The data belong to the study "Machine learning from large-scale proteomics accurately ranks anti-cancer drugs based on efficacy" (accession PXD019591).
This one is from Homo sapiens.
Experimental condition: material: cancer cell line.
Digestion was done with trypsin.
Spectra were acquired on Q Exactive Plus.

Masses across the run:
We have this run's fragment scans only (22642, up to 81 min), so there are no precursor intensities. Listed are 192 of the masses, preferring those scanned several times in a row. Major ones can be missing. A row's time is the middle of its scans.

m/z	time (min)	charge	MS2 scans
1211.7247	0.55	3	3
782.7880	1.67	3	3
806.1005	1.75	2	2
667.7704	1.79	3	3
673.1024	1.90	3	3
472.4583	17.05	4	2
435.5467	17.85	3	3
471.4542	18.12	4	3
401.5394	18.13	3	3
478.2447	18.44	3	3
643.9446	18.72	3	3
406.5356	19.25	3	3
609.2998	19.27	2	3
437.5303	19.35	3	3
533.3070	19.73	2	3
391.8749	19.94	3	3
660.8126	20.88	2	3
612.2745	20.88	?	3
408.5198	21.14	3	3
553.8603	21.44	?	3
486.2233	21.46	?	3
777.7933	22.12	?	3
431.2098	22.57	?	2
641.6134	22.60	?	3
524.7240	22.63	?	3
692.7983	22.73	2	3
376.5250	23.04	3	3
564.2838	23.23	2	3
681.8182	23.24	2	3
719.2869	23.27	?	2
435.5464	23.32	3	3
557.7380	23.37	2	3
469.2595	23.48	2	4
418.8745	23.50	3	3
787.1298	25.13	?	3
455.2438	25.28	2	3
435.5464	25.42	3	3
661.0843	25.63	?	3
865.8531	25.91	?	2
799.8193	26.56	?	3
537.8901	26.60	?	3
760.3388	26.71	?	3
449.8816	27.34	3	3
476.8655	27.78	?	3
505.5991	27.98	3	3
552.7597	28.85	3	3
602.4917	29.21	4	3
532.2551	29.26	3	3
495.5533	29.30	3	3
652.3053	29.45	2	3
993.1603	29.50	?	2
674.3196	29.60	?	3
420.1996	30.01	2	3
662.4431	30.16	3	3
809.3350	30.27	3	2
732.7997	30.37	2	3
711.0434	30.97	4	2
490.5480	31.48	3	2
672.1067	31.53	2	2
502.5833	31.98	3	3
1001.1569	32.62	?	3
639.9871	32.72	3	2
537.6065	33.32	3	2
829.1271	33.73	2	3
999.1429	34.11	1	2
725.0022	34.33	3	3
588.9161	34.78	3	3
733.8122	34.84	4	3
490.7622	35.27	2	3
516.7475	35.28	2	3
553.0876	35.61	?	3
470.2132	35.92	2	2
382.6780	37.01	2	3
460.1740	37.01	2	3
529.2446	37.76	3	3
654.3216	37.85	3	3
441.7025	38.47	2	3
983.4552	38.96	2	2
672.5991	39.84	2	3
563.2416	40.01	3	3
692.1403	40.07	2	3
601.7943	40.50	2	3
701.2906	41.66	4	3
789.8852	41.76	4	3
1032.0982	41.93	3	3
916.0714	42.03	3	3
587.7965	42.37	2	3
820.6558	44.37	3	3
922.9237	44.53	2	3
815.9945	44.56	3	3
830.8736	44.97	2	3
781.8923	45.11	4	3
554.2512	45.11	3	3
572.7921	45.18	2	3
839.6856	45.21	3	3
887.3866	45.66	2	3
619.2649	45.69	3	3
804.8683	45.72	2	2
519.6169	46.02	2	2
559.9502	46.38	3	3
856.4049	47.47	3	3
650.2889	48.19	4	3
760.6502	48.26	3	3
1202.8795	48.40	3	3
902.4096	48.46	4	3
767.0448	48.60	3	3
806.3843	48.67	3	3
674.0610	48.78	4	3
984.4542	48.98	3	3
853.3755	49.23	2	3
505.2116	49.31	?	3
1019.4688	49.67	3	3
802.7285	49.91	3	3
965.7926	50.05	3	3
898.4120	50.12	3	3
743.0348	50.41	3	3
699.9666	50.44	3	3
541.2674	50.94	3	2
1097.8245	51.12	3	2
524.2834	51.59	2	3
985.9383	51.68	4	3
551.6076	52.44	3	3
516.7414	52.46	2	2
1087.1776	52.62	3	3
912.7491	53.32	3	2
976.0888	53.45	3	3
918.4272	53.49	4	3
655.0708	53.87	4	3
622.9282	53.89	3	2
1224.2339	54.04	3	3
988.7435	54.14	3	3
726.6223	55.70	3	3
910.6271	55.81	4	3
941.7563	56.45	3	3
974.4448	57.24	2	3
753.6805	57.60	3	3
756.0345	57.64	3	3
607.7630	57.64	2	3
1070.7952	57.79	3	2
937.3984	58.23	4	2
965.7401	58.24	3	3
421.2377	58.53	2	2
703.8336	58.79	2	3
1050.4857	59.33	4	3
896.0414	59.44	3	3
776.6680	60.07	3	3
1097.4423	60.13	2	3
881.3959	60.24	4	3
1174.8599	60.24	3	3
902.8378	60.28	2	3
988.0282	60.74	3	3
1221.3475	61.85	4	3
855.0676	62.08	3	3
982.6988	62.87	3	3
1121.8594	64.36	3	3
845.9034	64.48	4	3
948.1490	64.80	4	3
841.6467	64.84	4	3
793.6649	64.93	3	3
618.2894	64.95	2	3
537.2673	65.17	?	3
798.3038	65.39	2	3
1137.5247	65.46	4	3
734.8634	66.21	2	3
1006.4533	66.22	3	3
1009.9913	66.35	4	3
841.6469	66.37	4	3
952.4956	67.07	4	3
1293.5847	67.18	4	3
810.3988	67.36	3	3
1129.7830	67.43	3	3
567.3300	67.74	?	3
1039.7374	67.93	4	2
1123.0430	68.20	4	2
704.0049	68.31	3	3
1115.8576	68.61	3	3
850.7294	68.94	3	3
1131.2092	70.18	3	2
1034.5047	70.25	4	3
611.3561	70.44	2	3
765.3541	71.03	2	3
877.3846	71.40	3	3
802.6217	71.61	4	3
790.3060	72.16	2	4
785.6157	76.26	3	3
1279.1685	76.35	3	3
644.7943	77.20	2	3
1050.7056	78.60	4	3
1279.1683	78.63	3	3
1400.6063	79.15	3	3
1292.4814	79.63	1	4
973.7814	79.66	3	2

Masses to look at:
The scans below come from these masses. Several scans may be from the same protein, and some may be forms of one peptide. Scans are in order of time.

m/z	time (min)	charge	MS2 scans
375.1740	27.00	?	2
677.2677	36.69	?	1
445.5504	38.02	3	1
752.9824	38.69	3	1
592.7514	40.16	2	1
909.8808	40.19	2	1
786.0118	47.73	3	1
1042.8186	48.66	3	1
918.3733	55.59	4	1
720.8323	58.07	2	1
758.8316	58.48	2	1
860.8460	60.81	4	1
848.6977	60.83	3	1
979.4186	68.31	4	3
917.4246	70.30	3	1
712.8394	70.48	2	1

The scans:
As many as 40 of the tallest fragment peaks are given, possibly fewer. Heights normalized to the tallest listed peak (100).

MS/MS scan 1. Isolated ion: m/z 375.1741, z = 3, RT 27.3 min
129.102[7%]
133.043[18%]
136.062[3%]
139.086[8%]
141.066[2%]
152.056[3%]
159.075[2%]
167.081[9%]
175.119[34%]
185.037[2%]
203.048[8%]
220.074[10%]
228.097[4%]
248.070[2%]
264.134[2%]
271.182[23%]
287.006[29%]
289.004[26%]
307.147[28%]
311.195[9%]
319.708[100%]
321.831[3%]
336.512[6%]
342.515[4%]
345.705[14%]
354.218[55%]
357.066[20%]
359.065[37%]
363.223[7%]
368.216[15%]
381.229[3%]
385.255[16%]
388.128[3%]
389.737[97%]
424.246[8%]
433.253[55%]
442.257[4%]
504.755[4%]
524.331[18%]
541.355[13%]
Match: C(+57.02)SAS(+79.97)PPLRR (very strong, 99%)
Protein: Proliferation marker protein Ki-67 (MKI67, P46013)
Fragment ions:
| m/z | ion |
|---|---|
| 175.119 | y1 +R |
| 541.355 | y4 +PLR |
| 271.182 | y4++ |
| 319.708 | y5++ +P |
| 321.831 | y8+++ +SAS(+79.97) |
| 248.070 | b2 +C(+57.02)S |
| 524.331 | y4-NH3 |
| 311.195 | y5-NH3++ |
| 354.218 | y6-H3PO4++ |
| 389.737 | y7-H3PO4++ |
| 433.253 | y8-H3PO4++ |
| 388.128 | b4-H3PO4 |
| 133.043 | a1 |
| 220.074 | a2 |
| 342.515 | prec-H3PO4+++ |
| 141.066 | int. SA-H2O |
| 159.075 | int. SA |

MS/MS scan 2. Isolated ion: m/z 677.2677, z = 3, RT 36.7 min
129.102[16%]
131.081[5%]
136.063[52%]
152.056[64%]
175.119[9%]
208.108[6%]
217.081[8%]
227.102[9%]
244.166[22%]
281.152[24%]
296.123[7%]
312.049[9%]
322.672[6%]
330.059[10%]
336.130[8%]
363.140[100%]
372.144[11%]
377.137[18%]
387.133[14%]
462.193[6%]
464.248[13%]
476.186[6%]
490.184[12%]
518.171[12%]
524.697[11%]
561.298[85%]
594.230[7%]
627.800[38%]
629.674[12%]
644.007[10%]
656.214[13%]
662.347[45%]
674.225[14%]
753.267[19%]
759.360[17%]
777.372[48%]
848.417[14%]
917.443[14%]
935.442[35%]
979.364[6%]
Match: MPC(+57.02)ESS(+79.97)PPESADTPTSTR (moderate, 80%); or MPC(+57.02)ES(+79.97)SPPESADTPTSTR (very weak, 15%)
Protein: Proliferation marker protein Ki-67 (MKI67, P46013)
Fragment ions (best match):
| m/z | ion |
|---|---|
| 175.119 | y1 +R |
| 464.248 | y4 +TST |
| 561.298 | y5 +P |
| 281.152 | y5++ |
| 662.347 | y6 +T |
| 777.372 | y7 +D |
| 848.417 | y8 +A |
| 935.442 | y9 +S |
| 518.171 | b4 |
| 322.672 | y6-H2O++ |
| 759.360 | y7-H2O |
| 917.443 | y9-H2O |
| 674.225 | b6-H3PO4 |
| 217.081 | int. ES |
| 227.102 | int. PE |
| 387.133 | int. PC(+57.02)E |

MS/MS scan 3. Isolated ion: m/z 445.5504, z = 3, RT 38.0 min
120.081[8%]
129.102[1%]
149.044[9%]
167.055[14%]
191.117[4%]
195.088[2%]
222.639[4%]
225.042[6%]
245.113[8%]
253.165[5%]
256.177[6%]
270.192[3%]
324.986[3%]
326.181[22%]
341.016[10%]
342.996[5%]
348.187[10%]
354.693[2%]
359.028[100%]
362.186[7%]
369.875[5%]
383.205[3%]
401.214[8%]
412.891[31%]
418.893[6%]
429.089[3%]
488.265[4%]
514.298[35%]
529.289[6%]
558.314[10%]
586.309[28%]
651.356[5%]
Match: RVS(+79.97)FGGHLRPE (very strong, 99%)
Protein: Proliferation marker protein Ki-67 (MKI67, P46013)
Fragment ions:
| m/z | ion |
|---|---|
| 245.113 | y2 +PE |
| 401.214 | y3 +R |
| 514.298 | y4 +L |
| 651.356 | y5 +H |
| 326.181 | y5++ |
| 354.693 | y6++ +G |
| 383.205 | y7++ +G |
| 256.177 | b2 +RV |
| 120.081 | b2-NH3++ |
| 529.289 | b5-H3PO4 |
| 586.309 | b6-H3PO4 |
| 362.186 | b7-H3PO4++ |
| 412.891 | prec-H3PO4+++ |
| 195.088 | int. GH |
| 270.192 | int. LR |

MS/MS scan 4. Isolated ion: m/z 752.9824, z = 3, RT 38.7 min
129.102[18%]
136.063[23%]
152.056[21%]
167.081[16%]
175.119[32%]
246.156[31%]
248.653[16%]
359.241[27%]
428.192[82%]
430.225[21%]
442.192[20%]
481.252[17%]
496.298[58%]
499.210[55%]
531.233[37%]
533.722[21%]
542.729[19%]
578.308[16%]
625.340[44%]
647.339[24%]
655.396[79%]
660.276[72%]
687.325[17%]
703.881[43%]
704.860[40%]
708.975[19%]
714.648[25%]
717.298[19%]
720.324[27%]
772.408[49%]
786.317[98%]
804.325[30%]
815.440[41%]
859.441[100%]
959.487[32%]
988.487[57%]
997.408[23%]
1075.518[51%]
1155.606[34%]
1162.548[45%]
Match: RDQMEGS(+79.97)PNSSESFEHIAR (very strong, 99%)
Protein: Protein PRRC2C (PRRC2C, Q9Y520)
Fragment ions:
| m/z | ion |
|---|---|
| 175.119 | y1 +R |
| 246.156 | y2 +A |
| 359.241 | y3 +I |
| 496.298 | y4 +H |
| 248.653 | y4++ |
| 625.340 | y5 +E |
| 772.408 | y6 +F |
| 859.441 | y7 +S |
| 430.225 | y7++ |
| 988.487 | y8 +E |
| 1075.518 | y9 +S |
| 1162.548 | y10 +S |
| 687.325 | y12++ +PN |
| 531.233 | b4 |
| 660.276 | b5 +E |
| 717.298 | b6 +G |
| 786.317 | b7-H3PO4 |
| 442.192 | b8-H3PO4++ |
| 997.408 | b9-H3PO4 |
| 499.210 | b9-H3PO4++ |
| 542.729 | b10-H3PO4++ |
| 720.324 | prec-H3PO4+++ |

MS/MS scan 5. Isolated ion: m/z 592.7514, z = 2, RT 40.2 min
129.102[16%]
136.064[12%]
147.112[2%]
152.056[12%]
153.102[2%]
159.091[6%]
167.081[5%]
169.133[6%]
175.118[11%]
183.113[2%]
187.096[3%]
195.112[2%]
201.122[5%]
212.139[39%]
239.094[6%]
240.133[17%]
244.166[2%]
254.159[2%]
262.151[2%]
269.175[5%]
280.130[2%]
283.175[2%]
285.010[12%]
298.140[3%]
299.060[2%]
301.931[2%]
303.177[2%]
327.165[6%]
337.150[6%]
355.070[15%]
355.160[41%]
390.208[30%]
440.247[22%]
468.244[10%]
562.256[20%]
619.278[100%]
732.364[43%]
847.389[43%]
Match: GS(+79.97)LDLGGDSAGR (very strong, 99%)
Protein: Heterogeneous nuclear ribonucleoprotein U (HNRNPU, Q00839)
Fragment ions:
| m/z | ion |
|---|---|
| 175.118 | y1 +R |
| 303.177 | y3 +AG |
| 390.208 | y4 +S |
| 562.256 | y6 +GD |
| 619.278 | y7 +G |
| 732.364 | y8 +L |
| 847.389 | y9 +D |
| 240.133 | b3-H3PO4 |
| 355.160 | b4-H3PO4 |
| 468.244 | b5-H3PO4 |

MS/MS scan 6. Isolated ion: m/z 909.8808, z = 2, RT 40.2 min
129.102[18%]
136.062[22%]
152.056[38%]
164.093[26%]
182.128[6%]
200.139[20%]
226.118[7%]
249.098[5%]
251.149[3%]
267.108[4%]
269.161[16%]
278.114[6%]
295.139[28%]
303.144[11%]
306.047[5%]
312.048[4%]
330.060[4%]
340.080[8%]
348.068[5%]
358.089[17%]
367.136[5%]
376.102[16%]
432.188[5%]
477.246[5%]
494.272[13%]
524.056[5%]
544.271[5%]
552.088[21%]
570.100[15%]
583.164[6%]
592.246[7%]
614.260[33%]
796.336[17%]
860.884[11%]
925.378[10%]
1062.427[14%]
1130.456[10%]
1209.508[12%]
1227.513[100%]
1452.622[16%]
Match: AKS(+79.97)PQPPVEEEDEHF (strong, 90%)
Protein: Heterogeneous nuclear ribonucleoprotein U (HNRNPU, Q00839)
Fragment ions:
| m/z | ion |
|---|---|
| 303.144 | y2 +HF |
| 432.188 | y3 +E |
| 1130.456 | y9 |
| 1227.513 | y10 +P |
| 614.260 | y10++ |
| 1452.622 | y12 +PQ |
| 200.139 | b2 +AK |
| 367.136 | b3 +S(+79.97) |
| 592.246 | b5 +PQ |
| 1209.508 | y10-H2O |
| 182.128 | b2-H2O |
| 269.161 | b3-H3PO4 |
| 494.272 | b5-H3PO4 |
| 860.884 | prec-H3PO4++ |
| 226.118 | int. PQ |
| 249.098 | int. EH-H2O |
| 267.108 | int. EH |

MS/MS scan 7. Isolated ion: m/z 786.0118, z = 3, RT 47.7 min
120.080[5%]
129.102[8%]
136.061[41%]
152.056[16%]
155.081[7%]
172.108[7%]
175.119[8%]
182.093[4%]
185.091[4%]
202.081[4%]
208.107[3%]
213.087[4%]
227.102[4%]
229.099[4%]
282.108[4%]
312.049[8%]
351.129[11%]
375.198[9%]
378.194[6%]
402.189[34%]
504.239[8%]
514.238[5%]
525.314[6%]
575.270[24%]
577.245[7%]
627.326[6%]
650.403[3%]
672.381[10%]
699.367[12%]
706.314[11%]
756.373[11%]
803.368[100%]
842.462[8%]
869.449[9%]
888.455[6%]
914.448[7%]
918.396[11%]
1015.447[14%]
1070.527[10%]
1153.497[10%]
Match: QAPPHIELSNSS(+79.97)PDPMAEAER (moderate, 70%); or QAPPHIELSNS(+79.97)SPDPMAEAER (very weak, 15%)
Protein: PALM2-AKAP2 fusion protein (PALM2AKAP2, Q9Y2D5)
Fragment ions (best match):
| m/z | ion |
|---|---|
| 175.119 | y1 +R |
| 375.198 | y3 +AE |
| 504.239 | y4 +E |
| 575.270 | y5 +A |
| 706.314 | y6 +M |
| 803.368 | y7 +P |
| 402.189 | y7++ |
| 918.396 | y8 +D |
| 1015.447 | y9 +P |
| 182.093 | b2-H2O |
| 514.238 | b5-NH3 |
| 627.326 | b6-NH3 |
| 756.373 | b7-NH3 |
| 378.194 | b7-H2O++ |
| 869.449 | b8-NH3 |
| 1070.527 | b10-NH3 |
| 172.108 | a2 |
| 185.091 | int. PD-CO |
| 202.081 | int. SN |
| 213.087 | int. PD |
| 229.099 | int. PM |

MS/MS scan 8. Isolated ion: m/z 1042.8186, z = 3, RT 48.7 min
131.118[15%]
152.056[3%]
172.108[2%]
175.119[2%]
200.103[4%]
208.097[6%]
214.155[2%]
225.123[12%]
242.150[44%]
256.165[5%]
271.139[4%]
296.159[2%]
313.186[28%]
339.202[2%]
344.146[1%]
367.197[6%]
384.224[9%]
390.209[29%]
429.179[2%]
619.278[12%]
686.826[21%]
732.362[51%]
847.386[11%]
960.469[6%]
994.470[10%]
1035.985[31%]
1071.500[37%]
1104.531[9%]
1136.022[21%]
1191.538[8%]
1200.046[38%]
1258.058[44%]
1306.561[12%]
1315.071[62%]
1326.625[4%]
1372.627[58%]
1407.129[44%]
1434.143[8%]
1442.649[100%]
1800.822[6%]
Relative to scan 5, this peptide measures about 1941.95 Da heavier. The peaks in common include that scan's y1, y4, y7, y8 and y9.
Match: LQAALDDEEAGGRPAMEPGNGSLDLGGDSAGR (very strong, 99%)
Protein: Heterogeneous nuclear ribonucleoprotein U (HNRNPU, Q00839)
Fragment ions:
| m/z | ion |
|---|---|
| 175.119 | y1 +R |
| 390.209 | y4 +SAG |
| 619.278 | y7 +GGD |
| 732.362 | y8 +L |
| 847.386 | y9 +D |
| 960.469 | y10 +L |
| 1104.531 | y12 +GS |
| 686.826 | y15++ +PGN |
| 1800.822 | y19 |
| 1035.985 | y22++ +GGR |
| 1071.500 | y23++ +A |
| 1136.022 | y24++ +E |
| 1258.058 | y26++ +DE |
| 242.150 | b2 +LQ |
| 313.186 | b3 +A |
| 384.224 | b4 +A |
| 1326.625 | b13 |
| 1191.538 | y25-H2O++ |
| 1306.561 | y27-H2O++ |
| 1434.143 | y30-H2O++ |
| 225.123 | b2-NH3 |
| 296.159 | b3-NH3 |
| 367.197 | b4-NH3 |
| 214.155 | a2 |
| 172.108 | int. QA-CO |
| 200.103 | int. QA |
| 256.165 | int. AAL |
| 271.139 | int. QAA |
| 344.146 | int. LDD |
| 429.179 | int. PAME |

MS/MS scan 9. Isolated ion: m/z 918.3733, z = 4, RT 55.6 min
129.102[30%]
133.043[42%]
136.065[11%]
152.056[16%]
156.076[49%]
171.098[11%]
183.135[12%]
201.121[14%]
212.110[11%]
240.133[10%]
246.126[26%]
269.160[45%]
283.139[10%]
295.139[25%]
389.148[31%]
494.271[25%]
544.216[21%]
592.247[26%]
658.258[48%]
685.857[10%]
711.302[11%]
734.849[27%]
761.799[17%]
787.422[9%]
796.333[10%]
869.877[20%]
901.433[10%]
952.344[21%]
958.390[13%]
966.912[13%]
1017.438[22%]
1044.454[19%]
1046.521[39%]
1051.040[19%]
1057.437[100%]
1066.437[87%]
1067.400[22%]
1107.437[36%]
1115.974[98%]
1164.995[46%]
Match: unknown

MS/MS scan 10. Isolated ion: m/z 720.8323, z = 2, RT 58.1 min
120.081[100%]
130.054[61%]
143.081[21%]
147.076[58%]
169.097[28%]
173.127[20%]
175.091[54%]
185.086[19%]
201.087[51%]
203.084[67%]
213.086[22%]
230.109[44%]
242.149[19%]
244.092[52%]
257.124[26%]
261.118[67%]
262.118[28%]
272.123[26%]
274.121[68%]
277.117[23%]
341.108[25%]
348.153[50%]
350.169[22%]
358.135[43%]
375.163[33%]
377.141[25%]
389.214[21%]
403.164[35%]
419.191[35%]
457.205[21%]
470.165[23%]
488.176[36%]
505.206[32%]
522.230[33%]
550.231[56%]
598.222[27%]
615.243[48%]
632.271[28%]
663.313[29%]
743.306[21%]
Match: MAAEFIQQFNNQ (very strong, 99%)
Protein: Vesicle-fusing ATPase (NSF, P46459)
Fragment ions:
| m/z | ion |
|---|---|
| 147.076 | y1 +Q |
| 261.118 | y2 +N |
| 375.163 | y3 +N |
| 522.230 | y4 +F |
| 203.084 | b2 +MA |
| 274.121 | b3 +A |
| 403.164 | b4 +E |
| 550.231 | b5 +F |
| 663.313 | b6 +I |
| 244.092 | y2-NH3 |
| 358.135 | y3-NH3 |
| 505.206 | y4-NH3 |
| 175.091 | a2 |
| 143.081 | int. AA |
| 201.087 | int. AE |
| 242.149 | int. IQ |
| 257.124 | int. QQ |
| 262.118 | int. FN |
| 272.123 | int. AAE |
| 277.117 | int. EF |
| 348.153 | int. AEF |
| 389.214 | int. FIQ |
| 419.191 | int. AAEF |
| 120.081 | imm F |

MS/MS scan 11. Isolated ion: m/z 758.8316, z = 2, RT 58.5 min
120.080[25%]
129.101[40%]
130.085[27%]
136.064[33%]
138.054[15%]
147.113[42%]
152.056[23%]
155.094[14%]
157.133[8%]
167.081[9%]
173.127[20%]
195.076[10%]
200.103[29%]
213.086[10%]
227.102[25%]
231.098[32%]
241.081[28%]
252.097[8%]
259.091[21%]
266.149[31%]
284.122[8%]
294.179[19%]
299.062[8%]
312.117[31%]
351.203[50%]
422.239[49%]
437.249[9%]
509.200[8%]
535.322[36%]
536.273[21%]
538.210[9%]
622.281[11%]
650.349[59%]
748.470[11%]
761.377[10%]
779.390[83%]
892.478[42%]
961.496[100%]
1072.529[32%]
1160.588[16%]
Match: EEAQS(+79.97)LEDLAGFK (very strong, 99%)
Protein: Proliferation marker protein Ki-67 (MKI67, P46013)
Fragment ions:
| m/z | ion |
|---|---|
| 147.113 | y1 +K |
| 294.179 | y2 +F |
| 351.203 | y3 +G |
| 422.239 | y4 +A |
| 535.322 | y5 +L |
| 650.349 | y6 +D |
| 779.390 | y7 +E |
| 892.478 | y8 +L |
| 259.091 | b2 +EE |
| 129.101 | y1-H2O |
| 130.085 | y1-NH3 |
| 761.377 | y7-H2O |
| 961.496 | y9-H3PO4 |
| 1160.588 | y11-H3PO4 |
| 241.081 | b2-H2O |
| 312.117 | b3-H2O |
| 231.098 | a2 |
| 200.103 | int. AQ |
| 120.080 | imm F |

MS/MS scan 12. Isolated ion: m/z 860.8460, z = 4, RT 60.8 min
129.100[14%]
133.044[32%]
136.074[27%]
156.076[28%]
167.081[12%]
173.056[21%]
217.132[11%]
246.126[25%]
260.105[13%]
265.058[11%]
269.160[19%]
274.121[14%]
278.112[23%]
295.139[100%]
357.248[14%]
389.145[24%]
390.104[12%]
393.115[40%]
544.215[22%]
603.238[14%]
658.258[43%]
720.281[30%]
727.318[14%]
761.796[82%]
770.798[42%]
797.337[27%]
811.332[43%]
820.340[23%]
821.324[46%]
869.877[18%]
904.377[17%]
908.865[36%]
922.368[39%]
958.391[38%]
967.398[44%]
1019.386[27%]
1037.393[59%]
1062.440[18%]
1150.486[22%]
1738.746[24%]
Match: S(+79.97)PQPPVEEEDEHFDDTVVC(+57.02)LDTYNC(+57.02)DLH (strong, 90%)
Protein: Heterogeneous nuclear ribonucleoprotein U (HNRNPU, Q00839)
Fragment ions:
| m/z | ion |
|---|---|
| 156.076 | y1 +H |
| 269.160 | y2 +L |
| 544.215 | y4 +C(+57.02)D |
| 658.258 | y5 +N |
| 821.324 | y6 +Y |
| 922.368 | y7 +T |
| 1037.393 | y8 +D |
| 1150.486 | y9 +L |
| 1062.440 | y17++ |
| 265.058 | b2 +S(+79.97)P |
| 393.115 | b3 +Q |
| 1019.386 | y8-H2O |
| 167.081 | b2-H3PO4 |
| 295.139 | b3-H3PO4 |
| 967.398 | b17-H3PO4++ |
| 246.126 | int. C(+57.02)L-CO |
| 260.105 | int. VC(+57.02) |
| 274.121 | int. C(+57.02)L |
| 278.112 | int. YN |
| 389.145 | int. C(+57.02)LD |
| 390.104 | int. NC(+57.02)D |
| 133.044 | imm C(cam) |
| 136.074 | imm Y |

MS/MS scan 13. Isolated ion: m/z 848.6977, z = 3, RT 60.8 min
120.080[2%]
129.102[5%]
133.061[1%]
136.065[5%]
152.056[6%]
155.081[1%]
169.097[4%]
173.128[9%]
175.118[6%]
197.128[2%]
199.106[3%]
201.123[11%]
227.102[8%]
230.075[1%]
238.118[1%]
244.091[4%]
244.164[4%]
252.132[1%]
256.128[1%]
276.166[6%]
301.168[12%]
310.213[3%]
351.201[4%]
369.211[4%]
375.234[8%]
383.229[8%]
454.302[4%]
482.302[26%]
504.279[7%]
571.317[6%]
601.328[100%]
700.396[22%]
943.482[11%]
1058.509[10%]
Match: SLLS(+79.97)VSSGMEGDNEDNEVPEVTR (moderate, 65%); or SLLSVSS(+79.97)GMEGDNEDNEVPEVTR (very weak, 15%); or SLLSVS(+79.97)SGMEGDNEDNEVPEVTR (very weak, 10%)
Protein: Phosphoinositide 3-kinase adapter protein 1 (PIK3AP1, Q6ZUJ8)
Fragment ions (best match):
| m/z | ion |
|---|---|
| 175.118 | y1 +R |
| 276.166 | y2 +T |
| 375.234 | y3 +V |
| 504.279 | y4 +E |
| 601.328 | y5 +P |
| 301.168 | y5++ |
| 700.396 | y6 +V |
| 943.482 | y8 +NE |
| 1058.509 | y9 +D |
| 201.123 | b2 +SL |
| 383.229 | b4-H3PO4 |
| 173.128 | a2 |
| 197.128 | int. VP |
| 199.106 | int. PE-CO |
| 227.102 | int. PE |
| 230.075 | int. DN |
| 244.091 | int. NE |

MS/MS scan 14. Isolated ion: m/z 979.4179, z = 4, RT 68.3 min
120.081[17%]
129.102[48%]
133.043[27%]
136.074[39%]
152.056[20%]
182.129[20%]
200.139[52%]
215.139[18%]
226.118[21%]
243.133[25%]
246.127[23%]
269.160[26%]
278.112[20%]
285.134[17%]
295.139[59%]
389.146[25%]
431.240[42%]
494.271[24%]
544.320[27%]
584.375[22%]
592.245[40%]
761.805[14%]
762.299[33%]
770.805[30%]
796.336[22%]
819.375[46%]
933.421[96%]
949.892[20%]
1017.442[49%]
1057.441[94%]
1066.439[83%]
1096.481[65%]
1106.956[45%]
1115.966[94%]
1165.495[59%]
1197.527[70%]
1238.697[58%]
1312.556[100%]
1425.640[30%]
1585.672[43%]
Match: AKS(+79.97)PQPPVEEEDEHFDDTVVC(+57.02)LDTYNC(+57.02)DLHFK (strong, 90%)
Protein: Heterogeneous nuclear ribonucleoprotein U (HNRNPU, Q00839)
Fragment ions:
| m/z | ion |
|---|---|
| 431.240 | y3 +HFK |
| 544.320 | y4 +L |
| 819.375 | y6 +C(+57.02)D |
| 933.421 | y7 +N |
| 1096.481 | y8 +Y |
| 1197.527 | y9 +T |
| 1312.556 | y10 +D |
| 1425.640 | y11 +L |
| 1585.672 | y12 +C(+57.02) |
| 200.139 | b2 +AK |
| 592.245 | b5 +S(+79.97)PQ |
| 1066.439 | b18++ |
| 1115.966 | b19++ +V |
| 1165.495 | b20++ +V |
| 129.102 | y1-H2O |
| 182.129 | b2-H2O |
| 269.160 | b3-H3PO4 |
| 494.271 | b5-H3PO4 |
| 1017.442 | b18-H3PO4++ |
| 1106.956 | b19-H2O++ |
| 226.118 | int. PQ |
| 278.112 | int. YN |
| 285.134 | int. HF |
| 389.146 | int. C(+57.02)LD |
| 120.081 | imm F |
| 133.043 | imm C(cam) |
| 136.074 | imm Y |

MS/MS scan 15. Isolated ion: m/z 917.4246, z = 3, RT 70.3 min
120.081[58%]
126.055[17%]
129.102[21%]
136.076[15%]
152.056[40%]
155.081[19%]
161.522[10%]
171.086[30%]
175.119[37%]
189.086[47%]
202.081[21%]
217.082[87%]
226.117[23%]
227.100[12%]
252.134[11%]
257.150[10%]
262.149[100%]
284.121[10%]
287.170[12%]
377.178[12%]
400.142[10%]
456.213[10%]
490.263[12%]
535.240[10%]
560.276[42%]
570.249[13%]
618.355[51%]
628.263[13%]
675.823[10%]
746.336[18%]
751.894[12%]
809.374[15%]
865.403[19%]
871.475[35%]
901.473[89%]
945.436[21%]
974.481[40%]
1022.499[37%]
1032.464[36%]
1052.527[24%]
Match: SESGGLGVSMVEYVLSSS(+79.97)PADKLDSR (very weak, 30%); or SESGGLGVSMVEYVLS(+79.97)SSPADKLDSR (very weak, 25%); or SESGGLGVSMVEY(+79.97)VLSSSPADKLDSR (very weak, 20%); or SESGGLGVSMVEYVLSS(+79.97)SPADKLDSR (very weak, 10%)
Protein: Pumilio homolog 2 (PUM2, Q8TB72)
Fragment ions (best match):
| m/z | ion |
|---|---|
| 175.119 | y1 +R |
| 262.149 | y2 +S |
| 377.178 | y3 +D |
| 490.263 | y4 +L |
| 618.355 | y5 +K |
| 901.473 | y8 +PAD |
| 809.374 | y14++ |
| 1032.464 | y18++ |
| 217.082 | b2 +SE |
| 400.142 | b5-H2O |
| 570.249 | b7-H2O |
| 189.086 | a2 |
| 202.081 | int. SGG |
| 284.121 | int. PAD |
| 136.076 | imm Y |

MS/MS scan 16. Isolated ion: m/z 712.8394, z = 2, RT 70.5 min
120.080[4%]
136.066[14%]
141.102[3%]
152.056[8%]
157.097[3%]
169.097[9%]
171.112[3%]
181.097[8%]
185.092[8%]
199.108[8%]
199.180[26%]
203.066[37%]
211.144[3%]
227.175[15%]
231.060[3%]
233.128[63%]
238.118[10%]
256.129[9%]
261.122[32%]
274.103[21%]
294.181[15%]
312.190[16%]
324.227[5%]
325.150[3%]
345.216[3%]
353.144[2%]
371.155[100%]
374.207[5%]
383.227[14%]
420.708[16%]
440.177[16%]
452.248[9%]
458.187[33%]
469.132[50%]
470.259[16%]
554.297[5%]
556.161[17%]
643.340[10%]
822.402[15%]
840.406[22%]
Match: LLPYPTLASPAS(+79.97)D (very strong, 99%)
Protein: TCF3 fusion partner (TFPT, P0C1Z6)
Fragment ions:
| m/z | ion |
|---|---|
| 469.132 | y4 |
| 556.161 | y5 +S |
| 227.175 | b2 +LL |
| 324.227 | b3 +P |
| 203.066 | y2-H3PO4 |
| 274.103 | y3-H3PO4 |
| 371.155 | y4-H3PO4 |
| 458.187 | y5-H3PO4 |
| 840.406 | y9-H3PO4 |
| 199.180 | a2 |
| 141.102 | int. PA-CO |
| 157.097 | int. SP-CO |
| 169.097 | int. PA |
| 171.112 | int. PT-CO |
| 181.097 | int. PT-H2O |
| 185.092 | int. SP |
| 199.108 | int. PT |
| 211.144 | int. LP |
| 233.128 | int. PY-CO |
| 238.118 | int. ASP-H2O |
| 256.129 | int. ASP |
| 261.122 | int. PY |
| 294.181 | int. PTL-H2O |
| 312.190 | int. PTL |
| 374.207 | int. LPY |
| 383.227 | int. PTLA |
| 470.259 | int. PTLAS |
| 643.340 | int. PYPTLA |

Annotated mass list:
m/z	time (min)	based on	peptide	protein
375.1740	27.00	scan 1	C(+57.02)SAS(+79.97)PPLRR	MKI67
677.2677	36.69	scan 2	MPC(+57.02)ESS(+79.97)PPESADTPTSTR (site uncertain)	MKI67
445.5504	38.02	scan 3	RVS(+79.97)FGGHLRPE	MKI67
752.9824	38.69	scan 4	RDQMEGS(+79.97)PNSSESFEHIAR	PRRC2C
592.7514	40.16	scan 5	GS(+79.97)LDLGGDSAGR	HNRNPU
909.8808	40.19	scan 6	AKS(+79.97)PQPPVEEEDEHF	HNRNPU
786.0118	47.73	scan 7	QAPPHIELSNSS(+79.97)PDPMAEAER (site uncertain)	PALM2AKAP2
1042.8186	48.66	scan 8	LQAALDDEEAGGRPAMEPGNGSLDLGGDSAGR	HNRNPU
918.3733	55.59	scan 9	unassigned	-
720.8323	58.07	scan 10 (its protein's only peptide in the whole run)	MAAEFIQQFNNQ	NSF (rests on one peptide)
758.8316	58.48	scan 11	EEAQS(+79.97)LEDLAGFK	MKI67
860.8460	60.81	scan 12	S(+79.97)PQPPVEEEDEHFDDTVVC(+57.02)LDTYNC(+57.02)DLH	HNRNPU
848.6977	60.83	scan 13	SLLS(+79.97)VSSGMEGDNEDNEVPEVTR (site uncertain)	PIK3AP1
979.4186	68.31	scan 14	AKS(+79.97)PQPPVEEEDEHFDDTVVC(+57.02)LDTYNC(+57.02)DLHFK	HNRNPU
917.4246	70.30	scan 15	SESGGLGVSMVEYVLSSS(+79.97)PADKLDSR (site uncertain)	PUM2
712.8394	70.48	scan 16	LLPYPTLASPAS(+79.97)D	TFPT

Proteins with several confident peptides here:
- Scans 1, 2, 3 and 11: 4 peptides of Proliferation marker protein Ki-67 (MKI67, P46013). These scans cover residues 505-515, 824-832, 1094-1106 and 1371-1388 of its 3256 residues.
- Scans 5, 6, 8, 12 and 14: 5 peptides of Heterogeneous nuclear ribonucleoprotein U (HNRNPU, Q00839). These scans cover residues 38-69 and 269-300 of its 825 residues.